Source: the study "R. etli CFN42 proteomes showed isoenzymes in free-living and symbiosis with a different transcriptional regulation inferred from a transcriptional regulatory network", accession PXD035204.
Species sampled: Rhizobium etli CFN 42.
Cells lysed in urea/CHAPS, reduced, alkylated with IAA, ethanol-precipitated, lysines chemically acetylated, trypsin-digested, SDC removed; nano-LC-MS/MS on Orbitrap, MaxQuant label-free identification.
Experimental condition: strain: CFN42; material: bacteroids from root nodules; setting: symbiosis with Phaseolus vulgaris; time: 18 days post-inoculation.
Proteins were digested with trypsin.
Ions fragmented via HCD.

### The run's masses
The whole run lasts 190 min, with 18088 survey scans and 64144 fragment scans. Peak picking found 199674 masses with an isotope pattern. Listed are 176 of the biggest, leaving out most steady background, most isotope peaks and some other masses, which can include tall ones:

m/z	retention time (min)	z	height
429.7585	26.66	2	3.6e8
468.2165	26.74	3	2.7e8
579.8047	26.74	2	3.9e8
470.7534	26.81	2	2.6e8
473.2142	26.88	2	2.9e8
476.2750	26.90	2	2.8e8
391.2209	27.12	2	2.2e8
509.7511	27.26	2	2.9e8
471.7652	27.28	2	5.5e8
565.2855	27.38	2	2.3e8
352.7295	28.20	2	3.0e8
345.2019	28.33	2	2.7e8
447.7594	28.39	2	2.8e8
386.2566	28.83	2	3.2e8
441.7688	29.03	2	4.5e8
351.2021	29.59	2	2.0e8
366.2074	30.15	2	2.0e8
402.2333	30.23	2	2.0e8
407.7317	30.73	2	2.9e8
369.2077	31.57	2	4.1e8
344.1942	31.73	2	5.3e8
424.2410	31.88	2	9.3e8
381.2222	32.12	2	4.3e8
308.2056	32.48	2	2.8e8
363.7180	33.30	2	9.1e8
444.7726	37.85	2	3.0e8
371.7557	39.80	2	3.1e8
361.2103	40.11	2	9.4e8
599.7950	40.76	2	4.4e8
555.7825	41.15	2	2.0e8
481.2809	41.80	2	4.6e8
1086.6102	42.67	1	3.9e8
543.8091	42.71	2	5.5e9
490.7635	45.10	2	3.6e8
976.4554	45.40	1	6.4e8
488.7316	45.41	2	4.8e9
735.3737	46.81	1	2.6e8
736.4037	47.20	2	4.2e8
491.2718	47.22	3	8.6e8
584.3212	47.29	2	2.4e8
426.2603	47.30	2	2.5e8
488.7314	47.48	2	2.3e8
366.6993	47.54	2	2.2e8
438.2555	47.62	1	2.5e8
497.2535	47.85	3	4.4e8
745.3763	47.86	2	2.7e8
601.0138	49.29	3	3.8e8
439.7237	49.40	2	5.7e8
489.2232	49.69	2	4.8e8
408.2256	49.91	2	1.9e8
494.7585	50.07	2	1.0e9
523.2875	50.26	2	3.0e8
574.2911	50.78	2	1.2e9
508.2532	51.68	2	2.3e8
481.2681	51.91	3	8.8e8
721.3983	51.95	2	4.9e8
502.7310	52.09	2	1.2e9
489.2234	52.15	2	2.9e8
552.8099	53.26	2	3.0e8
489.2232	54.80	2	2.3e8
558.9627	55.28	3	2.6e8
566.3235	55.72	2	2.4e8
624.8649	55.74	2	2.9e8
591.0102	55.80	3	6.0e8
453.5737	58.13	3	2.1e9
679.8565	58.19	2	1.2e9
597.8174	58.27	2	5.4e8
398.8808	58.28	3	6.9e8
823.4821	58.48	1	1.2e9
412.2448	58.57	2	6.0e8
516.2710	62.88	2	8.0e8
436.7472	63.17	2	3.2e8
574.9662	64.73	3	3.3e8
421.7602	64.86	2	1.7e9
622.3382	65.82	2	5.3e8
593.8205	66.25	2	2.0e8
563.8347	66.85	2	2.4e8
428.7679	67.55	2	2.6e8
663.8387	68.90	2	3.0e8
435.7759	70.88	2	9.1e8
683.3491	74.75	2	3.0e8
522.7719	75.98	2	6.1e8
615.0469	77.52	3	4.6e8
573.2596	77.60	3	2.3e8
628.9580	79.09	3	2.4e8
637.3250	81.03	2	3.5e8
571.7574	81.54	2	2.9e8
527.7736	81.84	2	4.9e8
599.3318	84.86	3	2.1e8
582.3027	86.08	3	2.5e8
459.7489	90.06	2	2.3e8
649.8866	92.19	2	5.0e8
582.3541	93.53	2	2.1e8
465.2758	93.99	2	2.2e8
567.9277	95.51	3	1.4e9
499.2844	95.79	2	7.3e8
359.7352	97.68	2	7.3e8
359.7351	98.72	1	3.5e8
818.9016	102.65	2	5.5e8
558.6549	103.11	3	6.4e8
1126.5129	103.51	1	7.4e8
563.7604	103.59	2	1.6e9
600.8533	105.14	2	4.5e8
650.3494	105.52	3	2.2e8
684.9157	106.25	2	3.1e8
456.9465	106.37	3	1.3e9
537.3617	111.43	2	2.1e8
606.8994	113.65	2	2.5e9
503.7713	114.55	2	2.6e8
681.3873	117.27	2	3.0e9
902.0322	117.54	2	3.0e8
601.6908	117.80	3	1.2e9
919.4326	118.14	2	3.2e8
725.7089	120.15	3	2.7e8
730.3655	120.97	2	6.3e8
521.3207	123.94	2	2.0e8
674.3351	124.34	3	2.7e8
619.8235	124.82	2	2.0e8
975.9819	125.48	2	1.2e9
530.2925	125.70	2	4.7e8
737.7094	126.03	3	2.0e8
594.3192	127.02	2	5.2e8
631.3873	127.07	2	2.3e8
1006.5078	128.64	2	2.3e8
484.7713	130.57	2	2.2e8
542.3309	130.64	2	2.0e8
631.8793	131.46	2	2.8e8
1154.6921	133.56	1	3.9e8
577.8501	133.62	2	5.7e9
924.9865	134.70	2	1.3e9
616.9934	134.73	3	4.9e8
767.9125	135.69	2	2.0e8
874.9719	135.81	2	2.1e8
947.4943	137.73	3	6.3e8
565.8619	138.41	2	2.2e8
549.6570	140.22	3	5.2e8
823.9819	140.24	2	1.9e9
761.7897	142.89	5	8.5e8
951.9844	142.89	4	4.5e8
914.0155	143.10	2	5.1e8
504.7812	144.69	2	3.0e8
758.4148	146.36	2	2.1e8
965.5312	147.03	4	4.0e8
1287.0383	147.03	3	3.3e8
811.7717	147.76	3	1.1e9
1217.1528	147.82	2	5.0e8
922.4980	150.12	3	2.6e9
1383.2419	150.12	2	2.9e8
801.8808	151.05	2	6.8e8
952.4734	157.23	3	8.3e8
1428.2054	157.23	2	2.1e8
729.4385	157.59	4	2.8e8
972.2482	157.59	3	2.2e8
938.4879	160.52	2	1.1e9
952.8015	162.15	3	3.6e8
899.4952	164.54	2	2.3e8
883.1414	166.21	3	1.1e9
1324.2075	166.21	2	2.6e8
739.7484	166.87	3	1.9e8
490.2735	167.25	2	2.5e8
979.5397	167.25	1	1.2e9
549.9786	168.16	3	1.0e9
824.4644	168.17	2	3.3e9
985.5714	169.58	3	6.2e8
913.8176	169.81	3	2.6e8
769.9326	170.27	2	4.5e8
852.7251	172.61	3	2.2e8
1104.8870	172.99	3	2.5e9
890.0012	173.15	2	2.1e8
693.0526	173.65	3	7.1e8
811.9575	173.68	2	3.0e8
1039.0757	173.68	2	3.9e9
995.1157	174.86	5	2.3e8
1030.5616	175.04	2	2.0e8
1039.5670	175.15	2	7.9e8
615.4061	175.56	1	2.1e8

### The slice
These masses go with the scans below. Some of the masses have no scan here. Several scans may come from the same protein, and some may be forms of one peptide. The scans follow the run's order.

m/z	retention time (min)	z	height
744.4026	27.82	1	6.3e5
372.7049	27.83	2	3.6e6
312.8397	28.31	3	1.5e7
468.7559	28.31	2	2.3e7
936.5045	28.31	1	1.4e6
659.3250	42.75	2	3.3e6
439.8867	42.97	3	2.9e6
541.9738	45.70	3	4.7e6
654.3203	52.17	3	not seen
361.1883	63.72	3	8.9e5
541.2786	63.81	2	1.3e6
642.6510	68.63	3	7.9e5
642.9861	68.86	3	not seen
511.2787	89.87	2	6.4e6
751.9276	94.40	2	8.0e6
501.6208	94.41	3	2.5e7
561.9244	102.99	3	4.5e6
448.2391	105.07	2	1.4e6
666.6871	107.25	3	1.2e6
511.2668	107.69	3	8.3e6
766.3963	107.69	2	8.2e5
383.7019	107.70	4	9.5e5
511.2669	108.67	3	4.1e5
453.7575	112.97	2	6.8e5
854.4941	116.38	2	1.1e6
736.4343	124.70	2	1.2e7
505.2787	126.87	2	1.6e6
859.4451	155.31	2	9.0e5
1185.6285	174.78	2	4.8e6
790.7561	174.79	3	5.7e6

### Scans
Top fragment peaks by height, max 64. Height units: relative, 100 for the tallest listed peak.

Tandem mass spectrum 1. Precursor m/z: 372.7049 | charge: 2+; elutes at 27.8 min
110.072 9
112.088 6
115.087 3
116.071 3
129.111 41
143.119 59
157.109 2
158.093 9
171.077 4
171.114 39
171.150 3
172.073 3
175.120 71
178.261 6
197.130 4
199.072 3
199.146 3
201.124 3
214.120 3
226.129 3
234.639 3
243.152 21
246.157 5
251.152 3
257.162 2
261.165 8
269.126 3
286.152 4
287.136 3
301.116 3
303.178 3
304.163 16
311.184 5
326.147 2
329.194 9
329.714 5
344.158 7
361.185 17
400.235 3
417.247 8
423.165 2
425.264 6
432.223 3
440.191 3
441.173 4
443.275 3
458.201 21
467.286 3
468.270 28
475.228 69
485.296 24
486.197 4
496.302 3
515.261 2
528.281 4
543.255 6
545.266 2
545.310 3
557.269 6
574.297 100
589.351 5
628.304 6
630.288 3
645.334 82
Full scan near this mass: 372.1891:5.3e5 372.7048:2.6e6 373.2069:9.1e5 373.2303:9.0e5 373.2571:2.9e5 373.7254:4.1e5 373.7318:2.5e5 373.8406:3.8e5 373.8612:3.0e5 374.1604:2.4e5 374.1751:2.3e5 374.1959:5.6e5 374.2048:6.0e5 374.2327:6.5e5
Peak assignments:
  175.120 y1 +R
  304.163 y2 +E
  361.185 y3 +G
  475.228 y4 +N
  574.297 y5 +V
  645.334 y6 +A
  171.114 b2 +VA
  157.109 y1-H2O
  158.093 y1-NH3
  286.152 y2-H2O
  287.136 y2-NH3
  344.158 y3-NH3
  458.201 y4-NH3
  557.269 y5-NH3
  628.304 y6-NH3
  143.119 a2
  172.073 NG internal
  214.120 VN internal
  301.116 NGE internal
  112.088 immonium R-NH3
Likeliest peptide: VAVNGER
Certainty: firm

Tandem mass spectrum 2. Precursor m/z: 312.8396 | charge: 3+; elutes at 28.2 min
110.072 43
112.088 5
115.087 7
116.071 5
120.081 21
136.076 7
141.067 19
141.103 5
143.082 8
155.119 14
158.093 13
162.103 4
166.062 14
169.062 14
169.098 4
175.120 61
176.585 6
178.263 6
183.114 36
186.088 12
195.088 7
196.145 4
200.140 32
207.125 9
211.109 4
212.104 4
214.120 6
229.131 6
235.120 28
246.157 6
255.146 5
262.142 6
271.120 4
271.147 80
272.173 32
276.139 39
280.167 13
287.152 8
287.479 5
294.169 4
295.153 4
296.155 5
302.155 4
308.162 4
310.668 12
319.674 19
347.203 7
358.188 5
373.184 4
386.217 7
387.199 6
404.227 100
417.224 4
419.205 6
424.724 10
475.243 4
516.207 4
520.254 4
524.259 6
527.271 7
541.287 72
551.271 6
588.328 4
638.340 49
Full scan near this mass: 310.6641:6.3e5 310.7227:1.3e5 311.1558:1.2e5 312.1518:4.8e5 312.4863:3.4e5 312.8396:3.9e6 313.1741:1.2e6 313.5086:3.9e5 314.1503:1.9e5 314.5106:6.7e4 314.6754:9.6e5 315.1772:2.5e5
Peak assignments:
  175.120 y1 +R
  246.157 y2 +A
  347.203 y3 +T
  404.227 y4 +G
  541.287 y5 +H
  271.147 y5++
  638.340 y6 +P
  319.674 y6++
  186.088 b2 +AN
  229.131 y2-NH3
  386.217 y4-H2O
  387.199 y4-NH3
  524.259 y5-NH3
  262.142 y5-H2O++
  310.668 y6-H2O++
  424.724 y8-NH3++
  169.062 b2-NH3
  373.184 b8-NH3++
  158.093 a2
  195.088 HG internal
  207.125 PH-CO internal
  235.120 PH internal
  110.072 immonium H
  112.088 immonium R-NH3
Likeliest peptide: ANLPHGTAR
Certainty: firm

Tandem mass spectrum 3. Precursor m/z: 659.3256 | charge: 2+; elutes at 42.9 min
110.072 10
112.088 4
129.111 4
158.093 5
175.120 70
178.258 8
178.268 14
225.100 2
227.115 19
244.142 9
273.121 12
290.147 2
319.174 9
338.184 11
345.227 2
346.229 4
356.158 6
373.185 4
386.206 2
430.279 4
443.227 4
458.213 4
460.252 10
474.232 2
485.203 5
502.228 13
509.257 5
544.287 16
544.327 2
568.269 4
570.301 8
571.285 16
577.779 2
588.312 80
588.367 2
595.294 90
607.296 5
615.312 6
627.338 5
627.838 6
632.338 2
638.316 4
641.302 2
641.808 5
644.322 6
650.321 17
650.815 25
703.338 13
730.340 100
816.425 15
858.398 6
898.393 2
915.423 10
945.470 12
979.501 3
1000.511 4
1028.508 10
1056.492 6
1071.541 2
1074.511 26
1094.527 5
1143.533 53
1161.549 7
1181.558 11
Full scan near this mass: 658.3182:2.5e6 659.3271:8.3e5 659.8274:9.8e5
Peak assignments:
  175.120 y1 +R
  290.147 y2 +D
  460.252 y4 +GL
  588.312 y5 +Q
  703.338 y6 +D
  816.425 y7 +L
  945.470 y8 +E
  1074.511 y9 +E
  244.142 b2 +SR
  373.185 b3 +E
  502.228 b4 +E
  615.312 b5 +L
  730.340 b6 +D
  858.398 b7 +Q
  915.423 b8 +G
  458.213 b8++
  1028.508 b9 +L
  1143.533 b10 +D
  158.093 y1-NH3
  273.121 y2-NH3
  386.206 y3-NH3
  443.227 y4-NH3
  570.301 y5-H2O
  571.285 y5-NH3
  1056.492 y9-H2O
  607.296 y10-NH3++
  227.115 b2-NH3
  356.158 b3-NH3
  485.203 b4-NH3
  898.393 b8-NH3
  474.232 a4
  1000.511 a9
  650.321 p-H2O++
  650.815 p-NH3++
  112.088 immonium R-NH3
Likeliest peptide: SREELDQGLDR
Certainty: firm

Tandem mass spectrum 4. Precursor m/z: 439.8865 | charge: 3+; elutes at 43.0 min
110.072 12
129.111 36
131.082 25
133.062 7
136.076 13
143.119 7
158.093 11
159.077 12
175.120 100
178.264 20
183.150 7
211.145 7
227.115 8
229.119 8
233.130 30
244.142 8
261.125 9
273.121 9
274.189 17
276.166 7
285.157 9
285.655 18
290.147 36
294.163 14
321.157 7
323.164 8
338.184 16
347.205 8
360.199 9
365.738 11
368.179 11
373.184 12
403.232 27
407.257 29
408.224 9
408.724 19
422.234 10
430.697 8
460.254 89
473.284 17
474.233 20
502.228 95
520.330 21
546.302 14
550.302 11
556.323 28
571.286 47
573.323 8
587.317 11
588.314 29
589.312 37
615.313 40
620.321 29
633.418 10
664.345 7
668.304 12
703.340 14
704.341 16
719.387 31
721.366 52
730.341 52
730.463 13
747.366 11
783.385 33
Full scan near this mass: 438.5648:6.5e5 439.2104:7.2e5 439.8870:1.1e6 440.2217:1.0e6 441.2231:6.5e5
Same neutral mass as scan 3, in a different charge state and at about the same time. The peaks in common include scan 3's b4, b5, b6, y1, y2, y4, y5 and y6.
Peak assignments:
  175.120 y1 +R
  290.147 y2 +D
  403.232 y3 +L
  460.254 y4 +G
  588.314 y5 +Q
  703.340 y6 +D
  244.142 b2 +SR
  373.184 b3 +E
  502.228 b4 +E
  615.313 b5 +L
  730.341 b6 +D
  158.093 y1-NH3
  273.121 y2-NH3
  571.286 y5-NH3
  285.655 y5-H2O++
  227.115 b2-NH3
  474.233 a4
  587.317 a5
  229.119 LD internal
Likeliest peptide: SREELDQGLDR
Certainty: firm

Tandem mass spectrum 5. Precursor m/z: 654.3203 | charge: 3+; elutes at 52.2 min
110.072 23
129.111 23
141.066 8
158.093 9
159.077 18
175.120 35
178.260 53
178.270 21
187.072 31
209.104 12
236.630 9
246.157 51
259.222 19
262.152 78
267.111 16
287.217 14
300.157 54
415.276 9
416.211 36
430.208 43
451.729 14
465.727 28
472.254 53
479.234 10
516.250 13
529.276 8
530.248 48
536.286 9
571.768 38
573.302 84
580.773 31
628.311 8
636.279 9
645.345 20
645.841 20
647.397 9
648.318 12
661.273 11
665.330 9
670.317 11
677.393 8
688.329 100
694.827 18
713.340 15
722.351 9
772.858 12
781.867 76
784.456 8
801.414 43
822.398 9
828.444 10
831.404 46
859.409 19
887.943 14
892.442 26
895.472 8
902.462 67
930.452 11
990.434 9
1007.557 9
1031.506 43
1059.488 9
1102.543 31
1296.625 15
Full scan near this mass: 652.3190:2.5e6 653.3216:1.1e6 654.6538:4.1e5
Peak assignments:
  175.120 y1 +R
  246.157 y2 +A
  472.254 y4 +PE
  236.630 y4++
  573.302 y5 +T
  688.329 y6 +D
  801.414 y7 +L
  902.462 y8 +T
  1031.506 y9 +E
  1102.543 y10 +A
  1296.625 y12 +GH
  713.340 y13++ +E
  781.867 y14++ +H
  831.404 y15++ +V
  887.943 y16++ +I
  187.072 b2 +GE
  300.157 b3 +I
  536.286 b5 +VH
  665.330 b6 +E
  722.351 b7 +G
  859.409 b8 +H
  430.208 b8++
  930.452 b9 +A
  465.727 b9++
  1059.488 b10 +E
  530.248 b10++
  580.773 b11++ +T
  694.827 b13++ +LD
  158.093 y1-NH3
  670.317 y6-H2O
  772.858 y14-H2O++
  822.398 y15-H2O++
  571.768 b11-H2O++
  628.311 b12-H2O++
  159.077 a2
  648.318 p-H2O+++
  209.104 HA internal
  267.111 HE internal
  110.072 immonium H
Likeliest peptide: GEIVHEGHAETLDTPEAR
Certainty: firm

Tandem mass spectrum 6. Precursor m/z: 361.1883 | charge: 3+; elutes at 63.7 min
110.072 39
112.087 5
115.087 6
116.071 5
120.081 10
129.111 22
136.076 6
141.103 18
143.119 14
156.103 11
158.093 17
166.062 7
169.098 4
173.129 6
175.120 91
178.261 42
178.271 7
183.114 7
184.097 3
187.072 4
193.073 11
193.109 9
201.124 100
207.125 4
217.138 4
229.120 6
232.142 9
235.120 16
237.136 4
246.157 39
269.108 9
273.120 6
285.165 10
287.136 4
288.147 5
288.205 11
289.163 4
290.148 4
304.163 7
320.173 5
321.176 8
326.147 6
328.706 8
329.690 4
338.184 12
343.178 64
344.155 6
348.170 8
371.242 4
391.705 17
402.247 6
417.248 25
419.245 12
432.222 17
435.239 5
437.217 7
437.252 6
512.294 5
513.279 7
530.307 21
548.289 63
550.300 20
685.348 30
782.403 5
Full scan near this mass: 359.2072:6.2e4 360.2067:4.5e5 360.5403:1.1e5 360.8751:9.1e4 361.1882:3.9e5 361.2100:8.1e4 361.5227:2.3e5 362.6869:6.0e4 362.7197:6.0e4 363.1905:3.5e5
Peak assignments:
  175.120 y1 +R
  304.163 y2 +E
  417.248 y3 +I
  548.289 y4 +M
  685.348 y5 +H
  343.178 y5++
  782.403 y6 +P
  391.705 y6++
  229.120 b2 +DI
  158.093 y1-NH3
  287.136 y2-NH3
  201.124 a2
  141.103 AP-CO internal
  169.098 AP internal
  207.125 PH-CO internal
  235.120 PH internal
  269.108 HM internal
  419.245 IAPH internal
  110.072 immonium H
  112.087 immonium R-NH3
Likeliest peptide: DIAPHMIER
Certainty: firm

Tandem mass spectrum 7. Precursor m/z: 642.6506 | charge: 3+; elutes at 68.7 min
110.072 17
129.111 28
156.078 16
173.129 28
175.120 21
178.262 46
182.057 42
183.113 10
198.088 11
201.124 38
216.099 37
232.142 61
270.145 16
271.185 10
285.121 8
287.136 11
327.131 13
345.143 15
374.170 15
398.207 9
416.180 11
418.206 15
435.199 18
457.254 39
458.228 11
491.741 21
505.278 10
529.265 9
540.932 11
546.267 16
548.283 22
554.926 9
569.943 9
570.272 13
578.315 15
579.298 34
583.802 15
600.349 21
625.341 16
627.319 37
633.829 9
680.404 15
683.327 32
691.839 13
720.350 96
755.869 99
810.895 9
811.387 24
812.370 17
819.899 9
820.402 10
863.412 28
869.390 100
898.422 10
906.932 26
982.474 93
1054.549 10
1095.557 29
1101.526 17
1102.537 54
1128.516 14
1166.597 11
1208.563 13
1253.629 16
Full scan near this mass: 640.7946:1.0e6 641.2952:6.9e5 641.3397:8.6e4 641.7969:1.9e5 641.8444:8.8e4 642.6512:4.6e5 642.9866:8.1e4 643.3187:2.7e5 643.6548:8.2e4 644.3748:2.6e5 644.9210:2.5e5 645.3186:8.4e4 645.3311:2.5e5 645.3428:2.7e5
Peak assignments:
  175.120 y1 +R
  232.142 y2 +G
  418.206 y4 +AD
  546.267 y5 +Q
  683.327 y6 +H
  812.370 y7 +E
  869.390 y8 +G
  435.199 y8++
  982.474 y9 +L
  491.741 y9++
  1095.557 y10 +I
  548.283 y10++
  1166.597 y11 +A
  583.802 y11++
  1253.629 y12 +S
  627.319 y12++
  691.839 y13++ +E
  720.350 y14++ +G
  755.869 y15++ +A
  819.899 y16++ +Q
  863.412 y17++ +S
  906.932 y18++ +S
  201.124 b2 +LS
  810.895 y16-H2O++
  811.387 y16-NH3++
  898.422 y18-NH3++
  183.113 b2-H2O
  270.145 b3-H2O
  398.207 b4-H2O
  173.129 a2
  198.088 SQ-H2O internal
  216.099 SQ internal
  287.136 SQA internal
  345.143 AGES internal
  374.170 SSQA internal
  110.072 immonium H
  820.402 y16++ 13C
Likeliest peptide: LSSQAGESAILGEHQADGR
Certainty: firm

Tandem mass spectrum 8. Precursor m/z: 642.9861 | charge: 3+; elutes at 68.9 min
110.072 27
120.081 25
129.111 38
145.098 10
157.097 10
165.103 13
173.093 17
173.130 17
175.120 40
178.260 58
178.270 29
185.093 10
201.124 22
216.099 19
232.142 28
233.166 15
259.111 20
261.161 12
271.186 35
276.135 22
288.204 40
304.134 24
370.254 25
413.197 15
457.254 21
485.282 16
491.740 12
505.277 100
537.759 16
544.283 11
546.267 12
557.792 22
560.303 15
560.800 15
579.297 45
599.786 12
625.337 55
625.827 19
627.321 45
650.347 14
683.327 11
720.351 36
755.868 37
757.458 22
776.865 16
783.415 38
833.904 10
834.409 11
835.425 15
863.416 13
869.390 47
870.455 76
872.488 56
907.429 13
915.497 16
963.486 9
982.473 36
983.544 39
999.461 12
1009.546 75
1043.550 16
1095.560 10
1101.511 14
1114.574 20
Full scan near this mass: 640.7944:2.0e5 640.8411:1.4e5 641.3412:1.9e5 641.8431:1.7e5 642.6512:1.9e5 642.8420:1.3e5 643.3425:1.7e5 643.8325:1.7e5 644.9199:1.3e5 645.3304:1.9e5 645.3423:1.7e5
Peak assignments:
  175.120 y1 +R
  232.142 y2 +G
  546.267 y5 +QAD
  683.327 y6 +H
  869.390 y8 +GE
  982.473 y9 +L
  491.740 y9++
  1095.560 y10 +I
  627.321 y12++ +SA
  720.351 y14++ +GE
  755.868 y15++ +A
  863.416 y17++ +SQ
  201.124 b2 +LS
  1114.574 b12
  173.130 a2
  110.072 immonium H
Likeliest peptide: LSSQAGESAILGEHQADGR isolated at M+1
Certainty: firm

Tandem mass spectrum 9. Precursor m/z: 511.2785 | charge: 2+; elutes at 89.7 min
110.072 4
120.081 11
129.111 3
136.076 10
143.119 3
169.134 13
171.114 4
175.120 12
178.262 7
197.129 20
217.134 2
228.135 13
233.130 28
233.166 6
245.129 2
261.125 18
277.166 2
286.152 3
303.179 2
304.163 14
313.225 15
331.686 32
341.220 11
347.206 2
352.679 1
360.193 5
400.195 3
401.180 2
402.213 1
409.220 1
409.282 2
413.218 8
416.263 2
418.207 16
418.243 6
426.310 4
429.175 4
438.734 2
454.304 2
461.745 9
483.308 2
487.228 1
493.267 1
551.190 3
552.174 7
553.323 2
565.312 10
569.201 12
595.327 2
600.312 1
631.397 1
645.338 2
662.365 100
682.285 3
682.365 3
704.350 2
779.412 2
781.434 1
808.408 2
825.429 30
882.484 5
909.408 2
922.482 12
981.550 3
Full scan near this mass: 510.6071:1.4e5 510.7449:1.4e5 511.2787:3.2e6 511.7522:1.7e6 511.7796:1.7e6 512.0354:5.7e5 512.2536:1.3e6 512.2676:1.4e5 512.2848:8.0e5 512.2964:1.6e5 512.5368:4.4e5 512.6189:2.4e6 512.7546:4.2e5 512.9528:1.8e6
Peak assignments:
  175.120 y1 +R
  347.206 y3 +TA
  418.243 y4 +A
  565.312 y5 +F
  662.365 y6 +P
  331.686 y6++
  825.429 y7 +Y
  413.218 y7++
  922.482 y8 +P
  461.745 y8++
  197.129 b2 +VP
  360.193 b3 +Y
  645.338 y6-NH3
  808.408 y7-NH3
  169.134 a2
  217.134 PF-CO internal
  233.130 PY-CO internal
  245.129 PF internal
  261.125 PY internal
  120.081 immonium F
  136.076 immonium Y
Likeliest peptide: VPYPFATAR
Certainty: firm

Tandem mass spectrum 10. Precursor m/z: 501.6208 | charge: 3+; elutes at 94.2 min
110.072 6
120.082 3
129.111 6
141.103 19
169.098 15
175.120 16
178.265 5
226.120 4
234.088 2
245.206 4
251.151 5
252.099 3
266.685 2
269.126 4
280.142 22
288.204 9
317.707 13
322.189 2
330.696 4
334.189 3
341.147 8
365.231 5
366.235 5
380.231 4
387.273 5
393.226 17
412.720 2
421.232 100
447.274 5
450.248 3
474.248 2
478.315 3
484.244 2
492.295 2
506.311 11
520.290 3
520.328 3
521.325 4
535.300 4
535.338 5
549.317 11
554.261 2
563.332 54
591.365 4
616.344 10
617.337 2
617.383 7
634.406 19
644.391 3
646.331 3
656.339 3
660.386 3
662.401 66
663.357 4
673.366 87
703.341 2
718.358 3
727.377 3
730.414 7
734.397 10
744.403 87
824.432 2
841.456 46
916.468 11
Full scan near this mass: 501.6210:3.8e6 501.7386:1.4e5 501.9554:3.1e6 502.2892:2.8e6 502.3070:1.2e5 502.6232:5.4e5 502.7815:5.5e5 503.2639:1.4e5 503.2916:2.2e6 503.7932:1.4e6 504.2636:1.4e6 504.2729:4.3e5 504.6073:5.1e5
Peak assignments:
  175.120 y1 +R
  288.204 y2 +I
  387.273 y3 +V
  616.344 y5 +DN
  673.366 y6 +G
  744.403 y7 +A
  841.456 y8 +P
  421.232 y8++
  280.142 b3 +AAH
  393.226 b4 +L
  506.311 b5 +L
  563.332 b6 +G
  662.401 b7 +V
  380.231 b8++ +P
  656.339 y6-NH3
  727.377 y7-NH3
  824.432 y8-NH3
  412.720 y8-NH3++
  644.391 b7-H2O
  365.231 a4
  478.315 a5
  535.338 a6
  634.406 a7
  141.103 PA-CO internal
  169.098 PA internal
  226.120 PAG internal
  251.151 HL internal
  322.189 AHL internal
  341.147 PAGD internal
  554.261 PAGDNV internal
  110.072 immonium H
Likeliest peptide: AAHLLGVPAGDNVIR
Certainty: firm

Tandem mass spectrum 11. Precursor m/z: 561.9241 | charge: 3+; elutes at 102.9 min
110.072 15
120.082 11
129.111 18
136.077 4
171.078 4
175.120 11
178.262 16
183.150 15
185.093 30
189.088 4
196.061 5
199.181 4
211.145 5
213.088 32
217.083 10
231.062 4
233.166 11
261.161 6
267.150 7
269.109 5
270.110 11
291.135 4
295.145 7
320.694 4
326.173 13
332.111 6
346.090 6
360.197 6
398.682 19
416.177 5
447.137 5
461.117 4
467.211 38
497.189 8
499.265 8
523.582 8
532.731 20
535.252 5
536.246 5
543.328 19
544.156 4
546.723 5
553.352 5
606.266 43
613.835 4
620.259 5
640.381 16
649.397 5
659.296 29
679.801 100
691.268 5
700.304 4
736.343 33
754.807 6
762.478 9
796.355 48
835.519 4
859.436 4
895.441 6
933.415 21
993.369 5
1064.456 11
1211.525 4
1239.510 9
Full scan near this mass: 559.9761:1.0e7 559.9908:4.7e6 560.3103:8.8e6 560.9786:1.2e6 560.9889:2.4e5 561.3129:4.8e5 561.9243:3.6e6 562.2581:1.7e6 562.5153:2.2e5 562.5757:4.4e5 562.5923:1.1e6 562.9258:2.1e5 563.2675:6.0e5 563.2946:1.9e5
Peak assignments: no ion series assigned
Likeliest peptide: no confident match

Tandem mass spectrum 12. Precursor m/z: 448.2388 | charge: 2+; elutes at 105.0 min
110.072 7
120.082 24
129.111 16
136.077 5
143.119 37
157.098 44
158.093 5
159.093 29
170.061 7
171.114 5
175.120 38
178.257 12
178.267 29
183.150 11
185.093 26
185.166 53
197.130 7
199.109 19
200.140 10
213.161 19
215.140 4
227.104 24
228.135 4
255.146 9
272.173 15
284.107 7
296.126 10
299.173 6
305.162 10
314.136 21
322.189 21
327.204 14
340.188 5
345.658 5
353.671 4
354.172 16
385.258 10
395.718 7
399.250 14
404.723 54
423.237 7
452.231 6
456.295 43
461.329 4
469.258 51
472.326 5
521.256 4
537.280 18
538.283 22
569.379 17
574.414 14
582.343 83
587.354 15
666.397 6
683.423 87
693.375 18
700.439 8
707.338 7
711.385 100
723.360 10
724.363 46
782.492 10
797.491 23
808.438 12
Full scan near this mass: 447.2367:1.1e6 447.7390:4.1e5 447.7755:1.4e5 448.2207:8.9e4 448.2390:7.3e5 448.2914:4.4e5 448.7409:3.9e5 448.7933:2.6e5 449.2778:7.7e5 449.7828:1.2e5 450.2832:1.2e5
Peak assignments:
  175.120 y1 +R
  322.189 y2 +F
  469.258 y3 +F
  582.343 y4 +L
  711.385 y5 +E
  808.438 y6 +P
  404.723 y6++
  185.093 b2 +SP
  314.136 b3 +E
  158.093 y1-NH3
  305.162 y2-NH3
  452.231 y3-NH3
  693.375 y5-H2O
  395.718 y6-H2O++
  296.126 b3-H2O
  157.098 a2
  199.109 PE-CO internal
  227.104 PE internal
  340.188 PEL internal
  120.082 immonium F
Likeliest peptide: SPELFFR
Certainty: firm
Likely co-fragmented peptide: LVNIALPR/2 at m/z 448.29, with b2 213.161, y2 272.173, b3 327.204, y3 385.258, y4 456.295, y5 569.379, y6 683.423, y7 782.492

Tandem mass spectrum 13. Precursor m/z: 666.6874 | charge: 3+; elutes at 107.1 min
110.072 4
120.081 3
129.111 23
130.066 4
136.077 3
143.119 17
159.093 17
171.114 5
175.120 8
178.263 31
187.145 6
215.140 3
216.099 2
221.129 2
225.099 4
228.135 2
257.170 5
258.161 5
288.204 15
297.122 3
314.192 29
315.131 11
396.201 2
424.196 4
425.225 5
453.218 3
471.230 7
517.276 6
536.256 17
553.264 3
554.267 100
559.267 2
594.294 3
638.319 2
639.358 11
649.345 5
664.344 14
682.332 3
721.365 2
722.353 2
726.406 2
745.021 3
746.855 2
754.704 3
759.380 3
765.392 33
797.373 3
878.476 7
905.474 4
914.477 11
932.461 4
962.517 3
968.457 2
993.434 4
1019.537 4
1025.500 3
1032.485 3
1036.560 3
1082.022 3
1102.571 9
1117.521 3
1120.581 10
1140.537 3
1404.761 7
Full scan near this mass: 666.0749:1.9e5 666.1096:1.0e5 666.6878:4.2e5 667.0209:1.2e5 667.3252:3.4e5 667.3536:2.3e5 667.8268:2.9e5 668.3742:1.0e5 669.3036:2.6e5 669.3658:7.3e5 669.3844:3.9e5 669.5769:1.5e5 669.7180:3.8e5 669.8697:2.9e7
Peak assignments:
  175.120 y1 +R
  288.204 y2 +I
  517.276 y4 +ND
  664.344 y5 +F
  765.392 y6 +T
  878.476 y7 +I
  1036.560 y9 +GT
  1404.761 y13
  914.477 y17++
  171.114 b2 +AV
  962.517 b10
  1019.537 b11 +G
  1120.581 b12 +T
  905.474 y17-H2O++
  1102.571 b12-H2O
  143.119 a2
  216.099 SAG internal
  424.196 TGQH internal
  110.072 immonium H
  120.081 immonium F
Likeliest peptide: AVTGQHPLSAGTITFNDIR
Certainty: firm

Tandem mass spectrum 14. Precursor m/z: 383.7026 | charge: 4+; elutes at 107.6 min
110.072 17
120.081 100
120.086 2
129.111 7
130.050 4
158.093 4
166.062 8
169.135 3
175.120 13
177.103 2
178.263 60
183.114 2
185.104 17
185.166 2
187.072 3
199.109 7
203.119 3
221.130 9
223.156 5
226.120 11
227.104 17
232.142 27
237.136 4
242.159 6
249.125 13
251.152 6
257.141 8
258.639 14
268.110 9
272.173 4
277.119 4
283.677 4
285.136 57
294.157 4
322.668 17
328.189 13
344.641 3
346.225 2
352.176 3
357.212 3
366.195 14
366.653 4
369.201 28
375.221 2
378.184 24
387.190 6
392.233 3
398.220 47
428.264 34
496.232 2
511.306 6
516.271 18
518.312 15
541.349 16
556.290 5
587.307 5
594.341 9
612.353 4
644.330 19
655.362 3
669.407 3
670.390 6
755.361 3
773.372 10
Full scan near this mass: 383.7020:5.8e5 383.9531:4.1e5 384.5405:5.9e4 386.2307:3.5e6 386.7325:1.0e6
Peak assignments:
  175.120 y1 +R
  232.142 y2 +G
  369.201 y3 +H
  185.104 y3++
  516.271 y4 +F
  258.639 y4++
  587.307 y5 +A
  294.157 y5++
  644.330 y6 +G
  322.668 y6++
  773.372 y7 +E
  387.190 y7++
  285.136 b2 +FH
  398.220 b3 +I
  511.306 b4 +I
  612.353 b5 +T
  158.093 y1-NH3
  352.176 y3-NH3
  755.361 y7-H2O
  378.184 y7-H2O++
  594.341 b5-H2O
  257.141 a2
  187.072 EG internal
  221.130 TF-CO internal
  223.156 HI-CO internal
  249.125 TF internal
  251.152 HI internal
  277.119 FE internal
  110.072 immonium H
  120.081 immonium F
Likeliest peptide: FHIITFEGAFHGR
Certainty: firm

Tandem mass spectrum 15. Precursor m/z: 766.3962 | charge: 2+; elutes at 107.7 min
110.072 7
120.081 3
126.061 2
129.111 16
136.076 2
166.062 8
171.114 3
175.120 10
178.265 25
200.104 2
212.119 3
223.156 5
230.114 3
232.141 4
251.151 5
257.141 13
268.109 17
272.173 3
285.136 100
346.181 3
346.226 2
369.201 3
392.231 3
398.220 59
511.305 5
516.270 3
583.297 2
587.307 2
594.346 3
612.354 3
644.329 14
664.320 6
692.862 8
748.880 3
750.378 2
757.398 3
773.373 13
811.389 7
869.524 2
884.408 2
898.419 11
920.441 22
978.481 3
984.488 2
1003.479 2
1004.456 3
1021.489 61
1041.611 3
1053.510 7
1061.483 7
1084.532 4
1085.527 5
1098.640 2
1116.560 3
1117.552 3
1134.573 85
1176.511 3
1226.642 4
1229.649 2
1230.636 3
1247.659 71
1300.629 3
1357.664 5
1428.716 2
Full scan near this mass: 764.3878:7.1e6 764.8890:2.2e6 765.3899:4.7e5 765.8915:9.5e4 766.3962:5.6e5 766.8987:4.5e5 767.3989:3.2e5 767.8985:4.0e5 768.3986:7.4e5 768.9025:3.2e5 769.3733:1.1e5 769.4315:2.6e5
Same neutral mass as scan 14, at another charge and at about the same time. The peaks in common include that scan's b5, y1, y2, y3, y4, y5, y6 and y7.
Peak assignments:
  175.120 y1 +R
  232.141 y2 +G
  369.201 y3 +H
  516.270 y4 +F
  587.307 y5 +A
  644.329 y6 +G
  773.373 y7 +E
  920.441 y8 +F
  1021.489 y9 +T
  1134.573 y10 +I
  1247.659 y11 +I
  692.862 y12++ +H
  285.136 b2 +FH
  398.220 b3 +I
  511.305 b4 +I
  612.354 b5 +T
  1357.664 b12
  1003.479 y9-H2O
  1004.456 y9-NH3
  1116.560 y10-H2O
  1117.552 y10-NH3
  1229.649 y11-H2O
  1230.636 y11-NH3
  594.346 b5-H2O
  257.141 a2
  757.398 p-H2O++
  223.156 HI-CO internal
  251.151 HI internal
  110.072 immonium H
  120.081 immonium F
Likeliest peptide: FHIITFEGAFHGR
Certainty: firm
Likely co-fragmented peptide: LGANDYSFGGNFNR/2 at m/z 766.35, with b2 171.114, y6 664.320, y7 811.389, y8 898.419, y9 1061.483, y10 1176.511

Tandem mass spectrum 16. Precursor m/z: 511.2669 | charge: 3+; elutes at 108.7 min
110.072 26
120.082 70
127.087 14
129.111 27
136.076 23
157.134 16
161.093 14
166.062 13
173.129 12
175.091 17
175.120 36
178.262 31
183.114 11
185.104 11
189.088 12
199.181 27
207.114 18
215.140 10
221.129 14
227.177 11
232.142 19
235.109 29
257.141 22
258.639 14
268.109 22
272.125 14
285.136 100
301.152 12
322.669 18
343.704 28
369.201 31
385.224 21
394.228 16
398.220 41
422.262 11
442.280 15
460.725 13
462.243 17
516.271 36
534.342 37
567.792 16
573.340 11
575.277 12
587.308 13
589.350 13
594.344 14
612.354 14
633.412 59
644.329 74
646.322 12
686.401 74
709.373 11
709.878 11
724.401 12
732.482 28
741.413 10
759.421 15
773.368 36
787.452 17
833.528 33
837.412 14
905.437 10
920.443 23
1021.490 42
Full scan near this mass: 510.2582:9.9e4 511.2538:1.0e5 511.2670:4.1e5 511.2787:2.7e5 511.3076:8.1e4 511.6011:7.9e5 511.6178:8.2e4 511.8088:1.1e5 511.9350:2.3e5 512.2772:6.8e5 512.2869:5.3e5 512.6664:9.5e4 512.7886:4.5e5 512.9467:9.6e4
Same neutral mass as scan 15, at another charge. Shared peaks include scan 15's y2, y3, y4, y5, y6, y7, y8 and y9.
Peak assignments:
  175.120 y1 +R
  232.142 y2 +G
  369.201 y3 +H
  185.104 y3++
  516.271 y4 +F
  258.639 y4++
  587.308 y5 +A
  644.329 y6 +G
  322.669 y6++
  773.368 y7 +E
  920.443 y8 +F
  460.725 y8++
  1021.490 y9 +T
  567.792 y10++ +I
  462.243 y12+++ +HI
  285.136 b2 +FH
  398.220 b3 +I
  612.354 b5 +IT
  759.421 b6 +F
  594.344 b5-H2O
  741.413 b6-H2O
  257.141 a2
  199.181 II-CO internal
  215.140 IT internal
  227.177 II internal
  110.072 immonium H
  120.082 immonium F
Likeliest peptide: FHIITFEGAFHGR
Certainty: firm

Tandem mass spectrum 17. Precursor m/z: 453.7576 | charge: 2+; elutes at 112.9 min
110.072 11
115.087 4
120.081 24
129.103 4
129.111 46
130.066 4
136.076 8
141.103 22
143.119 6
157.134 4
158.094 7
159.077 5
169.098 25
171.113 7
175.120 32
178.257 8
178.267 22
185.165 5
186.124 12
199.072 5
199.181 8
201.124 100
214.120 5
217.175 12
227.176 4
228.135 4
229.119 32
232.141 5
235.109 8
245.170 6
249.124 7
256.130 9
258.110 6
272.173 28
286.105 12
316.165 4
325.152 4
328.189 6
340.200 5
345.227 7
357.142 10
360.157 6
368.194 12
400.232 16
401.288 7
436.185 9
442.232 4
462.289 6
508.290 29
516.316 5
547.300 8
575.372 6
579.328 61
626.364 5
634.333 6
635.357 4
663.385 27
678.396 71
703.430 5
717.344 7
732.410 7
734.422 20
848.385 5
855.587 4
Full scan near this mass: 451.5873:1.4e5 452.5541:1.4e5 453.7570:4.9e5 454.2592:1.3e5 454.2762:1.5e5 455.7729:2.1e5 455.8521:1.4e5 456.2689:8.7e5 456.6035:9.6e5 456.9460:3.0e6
Peak assignments:
  175.120 y1 +R
  232.141 y2 +G
  345.227 y3 +L
  508.290 y4 +Y
  579.328 y5 +A
  678.396 y6 +V
  229.119 b2 +DI
  328.189 b3 +V
  158.094 y1-NH3
  201.124 a2
  143.119 VA-CO internal
  171.113 VA internal
  235.109 AY internal
  136.076 immonium Y
Likeliest peptide: DIVAYLGR
Certainty: good

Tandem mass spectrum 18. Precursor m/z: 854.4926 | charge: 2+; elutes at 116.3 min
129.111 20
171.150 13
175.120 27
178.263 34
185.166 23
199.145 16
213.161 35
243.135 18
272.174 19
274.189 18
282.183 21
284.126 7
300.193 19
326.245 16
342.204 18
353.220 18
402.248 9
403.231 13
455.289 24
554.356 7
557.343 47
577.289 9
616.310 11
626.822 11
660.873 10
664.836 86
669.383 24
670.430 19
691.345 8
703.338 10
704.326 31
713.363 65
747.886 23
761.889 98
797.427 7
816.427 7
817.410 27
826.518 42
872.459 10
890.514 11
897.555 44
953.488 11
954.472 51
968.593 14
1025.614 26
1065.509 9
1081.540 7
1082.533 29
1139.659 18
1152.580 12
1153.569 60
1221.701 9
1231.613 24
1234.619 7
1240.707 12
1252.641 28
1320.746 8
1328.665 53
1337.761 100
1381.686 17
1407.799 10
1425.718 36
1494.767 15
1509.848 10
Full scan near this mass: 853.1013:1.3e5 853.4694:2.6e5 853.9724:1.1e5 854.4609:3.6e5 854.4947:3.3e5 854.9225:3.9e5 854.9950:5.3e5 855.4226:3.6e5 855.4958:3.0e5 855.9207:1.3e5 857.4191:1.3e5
Peak assignments:
  175.120 y1 +R
  557.343 y5
  670.430 y6 +I
  826.518 y8 +GV
  897.555 y9 +A
  968.593 y10 +A
  1025.614 y11 +G
  1139.659 y12 +N
  1240.707 y13 +T
  1337.761 y14 +P
  669.383 y14++
  1509.848 y16 +TA
  199.145 b2 +VV
  300.193 b3 +T
  660.873 y14-NH3++
  282.183 b3-H2O
  353.220 b4-H2O
  171.150 a2
Likeliest peptide: VVTAPTNGAAGVIPATIR
Certainty: firm
Likely co-fragmented peptide: LVLEVAQHLGENEVR/2 at m/z 853.47, with b2 213.161, y2 274.189, b3 326.245, y3 403.231, b4 455.289, b5 554.356, y6 703.338, y7 816.427, b8 890.514, y8 953.488, y9 1081.540, y10 1152.580

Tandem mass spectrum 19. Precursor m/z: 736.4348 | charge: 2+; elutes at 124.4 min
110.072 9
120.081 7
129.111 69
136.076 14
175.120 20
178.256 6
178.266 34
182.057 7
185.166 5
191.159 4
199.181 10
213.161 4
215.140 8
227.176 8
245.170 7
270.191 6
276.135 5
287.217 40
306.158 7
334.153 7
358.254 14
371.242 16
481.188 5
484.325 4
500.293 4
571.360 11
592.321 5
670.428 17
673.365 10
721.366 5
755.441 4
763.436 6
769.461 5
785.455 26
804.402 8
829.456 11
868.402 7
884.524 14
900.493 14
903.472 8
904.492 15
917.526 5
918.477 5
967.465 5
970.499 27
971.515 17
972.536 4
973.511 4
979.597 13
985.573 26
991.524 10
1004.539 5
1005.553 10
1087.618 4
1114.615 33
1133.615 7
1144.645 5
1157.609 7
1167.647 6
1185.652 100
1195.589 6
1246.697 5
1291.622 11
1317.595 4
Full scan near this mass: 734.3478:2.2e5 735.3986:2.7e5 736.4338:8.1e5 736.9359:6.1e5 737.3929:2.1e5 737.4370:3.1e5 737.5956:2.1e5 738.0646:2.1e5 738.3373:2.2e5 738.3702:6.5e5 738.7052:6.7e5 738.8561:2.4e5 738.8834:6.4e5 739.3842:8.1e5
Peak assignments: no ion series assigned
Likeliest peptide: not identified

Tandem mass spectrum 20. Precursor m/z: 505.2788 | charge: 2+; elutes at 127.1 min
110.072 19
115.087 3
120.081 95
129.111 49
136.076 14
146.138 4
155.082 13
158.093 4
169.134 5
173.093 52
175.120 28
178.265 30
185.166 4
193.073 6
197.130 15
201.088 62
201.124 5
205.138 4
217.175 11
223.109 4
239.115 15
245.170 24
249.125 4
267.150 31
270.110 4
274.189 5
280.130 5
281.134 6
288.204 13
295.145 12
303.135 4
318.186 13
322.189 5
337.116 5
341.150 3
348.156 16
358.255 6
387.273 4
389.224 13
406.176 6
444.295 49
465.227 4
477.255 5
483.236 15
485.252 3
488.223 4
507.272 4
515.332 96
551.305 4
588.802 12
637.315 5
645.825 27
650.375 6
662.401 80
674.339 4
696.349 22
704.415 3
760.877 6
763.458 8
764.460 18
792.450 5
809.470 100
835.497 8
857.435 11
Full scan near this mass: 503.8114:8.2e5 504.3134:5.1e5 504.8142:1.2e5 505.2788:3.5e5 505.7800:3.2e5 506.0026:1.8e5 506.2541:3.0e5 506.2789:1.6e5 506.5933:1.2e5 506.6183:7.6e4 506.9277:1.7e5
Peak assignments:
  175.120 y1 +R
  274.189 y2 +V
  387.273 y3 +L
  444.295 y4 +G
  515.332 y5 +A
  662.401 y6 +F
  809.470 y7 +F
  201.088 b2 +AE
  348.156 b3 +F
  158.093 y1-NH3
  792.450 y7-NH3
  173.093 a2
  267.150 FF-CO internal
  295.145 FF internal
  120.081 immonium F
Likeliest peptide: AEFFAGLVR
Certainty: firm

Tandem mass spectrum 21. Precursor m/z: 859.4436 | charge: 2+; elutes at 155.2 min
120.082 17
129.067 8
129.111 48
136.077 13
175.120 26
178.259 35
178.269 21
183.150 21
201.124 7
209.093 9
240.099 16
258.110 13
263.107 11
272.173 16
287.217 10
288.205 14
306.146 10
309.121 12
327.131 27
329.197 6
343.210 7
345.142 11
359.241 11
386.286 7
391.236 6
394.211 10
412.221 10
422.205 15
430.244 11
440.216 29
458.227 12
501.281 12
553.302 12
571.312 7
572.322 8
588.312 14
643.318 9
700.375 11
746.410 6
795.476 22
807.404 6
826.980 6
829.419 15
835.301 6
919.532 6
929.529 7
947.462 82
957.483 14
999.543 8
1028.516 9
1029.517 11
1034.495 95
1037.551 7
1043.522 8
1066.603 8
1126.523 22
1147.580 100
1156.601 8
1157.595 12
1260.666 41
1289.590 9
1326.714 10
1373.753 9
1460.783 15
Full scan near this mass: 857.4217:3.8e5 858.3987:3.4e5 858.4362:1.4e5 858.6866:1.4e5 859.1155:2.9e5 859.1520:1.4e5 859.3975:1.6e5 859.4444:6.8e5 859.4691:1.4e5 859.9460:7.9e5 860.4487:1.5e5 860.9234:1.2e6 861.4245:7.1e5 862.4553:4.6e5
Peak assignments:
  175.120 y1 +R
  288.205 y2 +I
  359.241 y3 +A
  588.312 y5 +ND
  947.462 y8 +PFD
  1034.495 y9 +S
  1147.580 y10 +L
  1260.666 y11 +I
  1373.753 y12 +L
  1460.783 y13 +S
  258.110 b2 +EQ
  345.142 b3 +S
  458.227 b4 +L
  571.312 b5 +I
  240.099 b2-H2O
  327.131 b3-H2O
  440.216 b4-H2O
  553.302 b5-H2O
  201.124 SL internal
  120.082 immonium F
Likeliest peptide: EQSLILSPFDNDAIR
Certainty: firm

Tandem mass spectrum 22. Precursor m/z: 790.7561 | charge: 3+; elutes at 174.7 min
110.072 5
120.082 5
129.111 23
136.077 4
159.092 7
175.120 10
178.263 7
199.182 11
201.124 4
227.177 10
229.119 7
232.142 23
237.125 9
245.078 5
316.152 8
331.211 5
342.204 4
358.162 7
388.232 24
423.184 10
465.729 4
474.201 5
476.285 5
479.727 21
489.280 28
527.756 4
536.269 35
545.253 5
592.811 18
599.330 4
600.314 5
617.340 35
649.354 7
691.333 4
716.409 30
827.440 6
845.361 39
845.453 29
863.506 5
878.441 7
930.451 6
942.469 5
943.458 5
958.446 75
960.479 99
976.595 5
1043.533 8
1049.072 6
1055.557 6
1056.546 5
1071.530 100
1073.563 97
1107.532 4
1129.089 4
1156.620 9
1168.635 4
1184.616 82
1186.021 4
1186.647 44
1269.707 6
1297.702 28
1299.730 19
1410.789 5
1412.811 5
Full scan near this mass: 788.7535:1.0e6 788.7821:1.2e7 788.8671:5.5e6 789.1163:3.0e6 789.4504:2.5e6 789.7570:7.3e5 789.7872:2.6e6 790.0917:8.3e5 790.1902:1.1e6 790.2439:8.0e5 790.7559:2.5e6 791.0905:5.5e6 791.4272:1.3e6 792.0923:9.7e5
Peak assignments:
  175.120 y1 +R
  232.142 y2 +G
  331.211 y3 +V
  388.232 y4 +G
  489.280 y5 +T
  617.340 y6 +Q
  716.409 y7 +V
  845.453 y8 +E
  960.479 y9 +D
  1073.563 y10 +L
  1186.647 y11 +I
  1299.730 y12 +L
  1412.811 y13 +L
  545.253 b4
  845.361 b7 +ENG
  423.184 b7++
  958.446 b8 +L
  479.727 b8++
  1071.530 b9 +L
  536.269 b9++
  1184.616 b10 +L
  592.811 b10++
  1297.702 b11 +I
  649.354 b11++
  1410.789 b12 +L
  599.330 y6-H2O
  600.314 y6-NH3
  827.440 y8-H2O
  942.469 y9-H2O
  943.458 y9-NH3
  1055.557 y10-H2O
  1056.546 y10-NH3
  1168.635 y11-H2O
  527.756 b9-NH3++
  930.451 a8
  1043.533 a9
  1156.620 a10
  1269.707 a11
  199.182 LL-CO internal
  201.124 LD-CO internal
  227.177 LL internal
  229.119 LD internal
  245.078 DE internal
  342.204 ILD internal
  358.162 LDE internal
Likeliest peptide: RIC(cam)DENGLLLILDEVQTGVGR
Certainty: firm

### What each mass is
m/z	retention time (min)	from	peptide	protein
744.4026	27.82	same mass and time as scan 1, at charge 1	VAVNGER	argJ
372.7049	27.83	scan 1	VAVNGER	argJ
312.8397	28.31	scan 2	ANLPHGTAR	argJ
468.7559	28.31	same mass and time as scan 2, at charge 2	ANLPHGTAR	argJ
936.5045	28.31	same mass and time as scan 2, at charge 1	ANLPHGTAR	argJ
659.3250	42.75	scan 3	SREELDQGLDR	sda
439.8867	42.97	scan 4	SREELDQGLDR	sda
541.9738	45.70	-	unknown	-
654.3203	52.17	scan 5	GEIVHEGHAETLDTPEAR	Probable urea or short-chain amide ABC transporter, ATP-binding protein (Q2K510)
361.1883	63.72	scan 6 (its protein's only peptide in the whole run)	DIAPHMIER	Probable ribitol 2-dehydrogenase protein (Q2K0H1) (rests on one peptide)
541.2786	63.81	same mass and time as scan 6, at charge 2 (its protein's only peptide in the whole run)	DIAPHMIER	Probable ribitol 2-dehydrogenase protein (Q2K0H1) (rests on one peptide)
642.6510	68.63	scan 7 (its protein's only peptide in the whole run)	LSSQAGESAILGEHQADGR	Probable transcriptional regulator protein, ROK family (Q2K8K0) (rests on one peptide)
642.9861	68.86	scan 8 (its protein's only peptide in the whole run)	LSSQAGESAILGEHQADGR isolated at M+1	Probable transcriptional regulator protein, ROK family (Q2K8K0) (rests on one peptide)
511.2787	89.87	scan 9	VPYPFATAR	sda
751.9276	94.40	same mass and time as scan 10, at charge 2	AAHLLGVPAGDNVIR	argD
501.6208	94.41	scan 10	AAHLLGVPAGDNVIR	argD
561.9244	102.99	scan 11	unknown	-
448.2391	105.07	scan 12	SPELFFR	pabB
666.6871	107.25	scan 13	AVTGQHPLSAGTITFNDIR	Probable urea or short-chain amide ABC transporter, ATP-binding protein (Q2K510)
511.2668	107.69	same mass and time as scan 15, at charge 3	FHIITFEGAFHGR	argD
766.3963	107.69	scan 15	FHIITFEGAFHGR	argD
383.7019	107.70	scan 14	FHIITFEGAFHGR	argD
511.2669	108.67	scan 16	FHIITFEGAFHGR	argD
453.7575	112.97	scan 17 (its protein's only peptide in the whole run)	DIVAYLGR	diguanylate cyclase (Q2K2U1) (rests on one peptide)
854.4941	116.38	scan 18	VVTAPTNGAAGVIPATIR	sda
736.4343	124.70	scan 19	unknown	-
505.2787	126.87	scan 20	AEFFAGLVR	pabB
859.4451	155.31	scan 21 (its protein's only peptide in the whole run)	EQSLILSPFDNDAIR	Probable transcriptional regulator protein, DeoR family (Q2K0T1) (rests on one peptide)
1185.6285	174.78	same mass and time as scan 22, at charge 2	RIC(cam)DENGLLLILDEVQTGVGR	argD
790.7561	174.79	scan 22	RIC(cam)DENGLLLILDEVQTGVGR	argD

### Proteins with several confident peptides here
- Scans 1 and 2: 2 peptides of Arginine biosynthesis bifunctional protein ArgJ (argJ, Q2K3R9). These scans cover residues 69-77 and 356-362 of its 413 residues.
- Scans 3, 4, 9 and 18: 3 peptides of L-serine dehydratase (sda, Q2K841). These scans cover residues 179-187, 213-223 and 294-311 of its 467 residues.
- Scans 5 and 13: 2 peptides of Probable urea or short-chain amide ABC transporter, ATP-binding protein (RHE_CH03312, Q2K510). These scans cover residues 46-64 and 209-226 of its 231 residues.
- Scans 10, 14, 15, 16 and 22: 3 peptides of Acetylornithine aminotransferase (argD, Q2KCV1). These scans cover residues 122-134, 204-224 and 350-364 of its 399 residues.
- Scans 12 and 20: 2 peptides of Para-aminobenzoate synthase component I protein (pabB, Q2K4D0). These scans cover residues 33-41 and 184-190 of its 385 residues.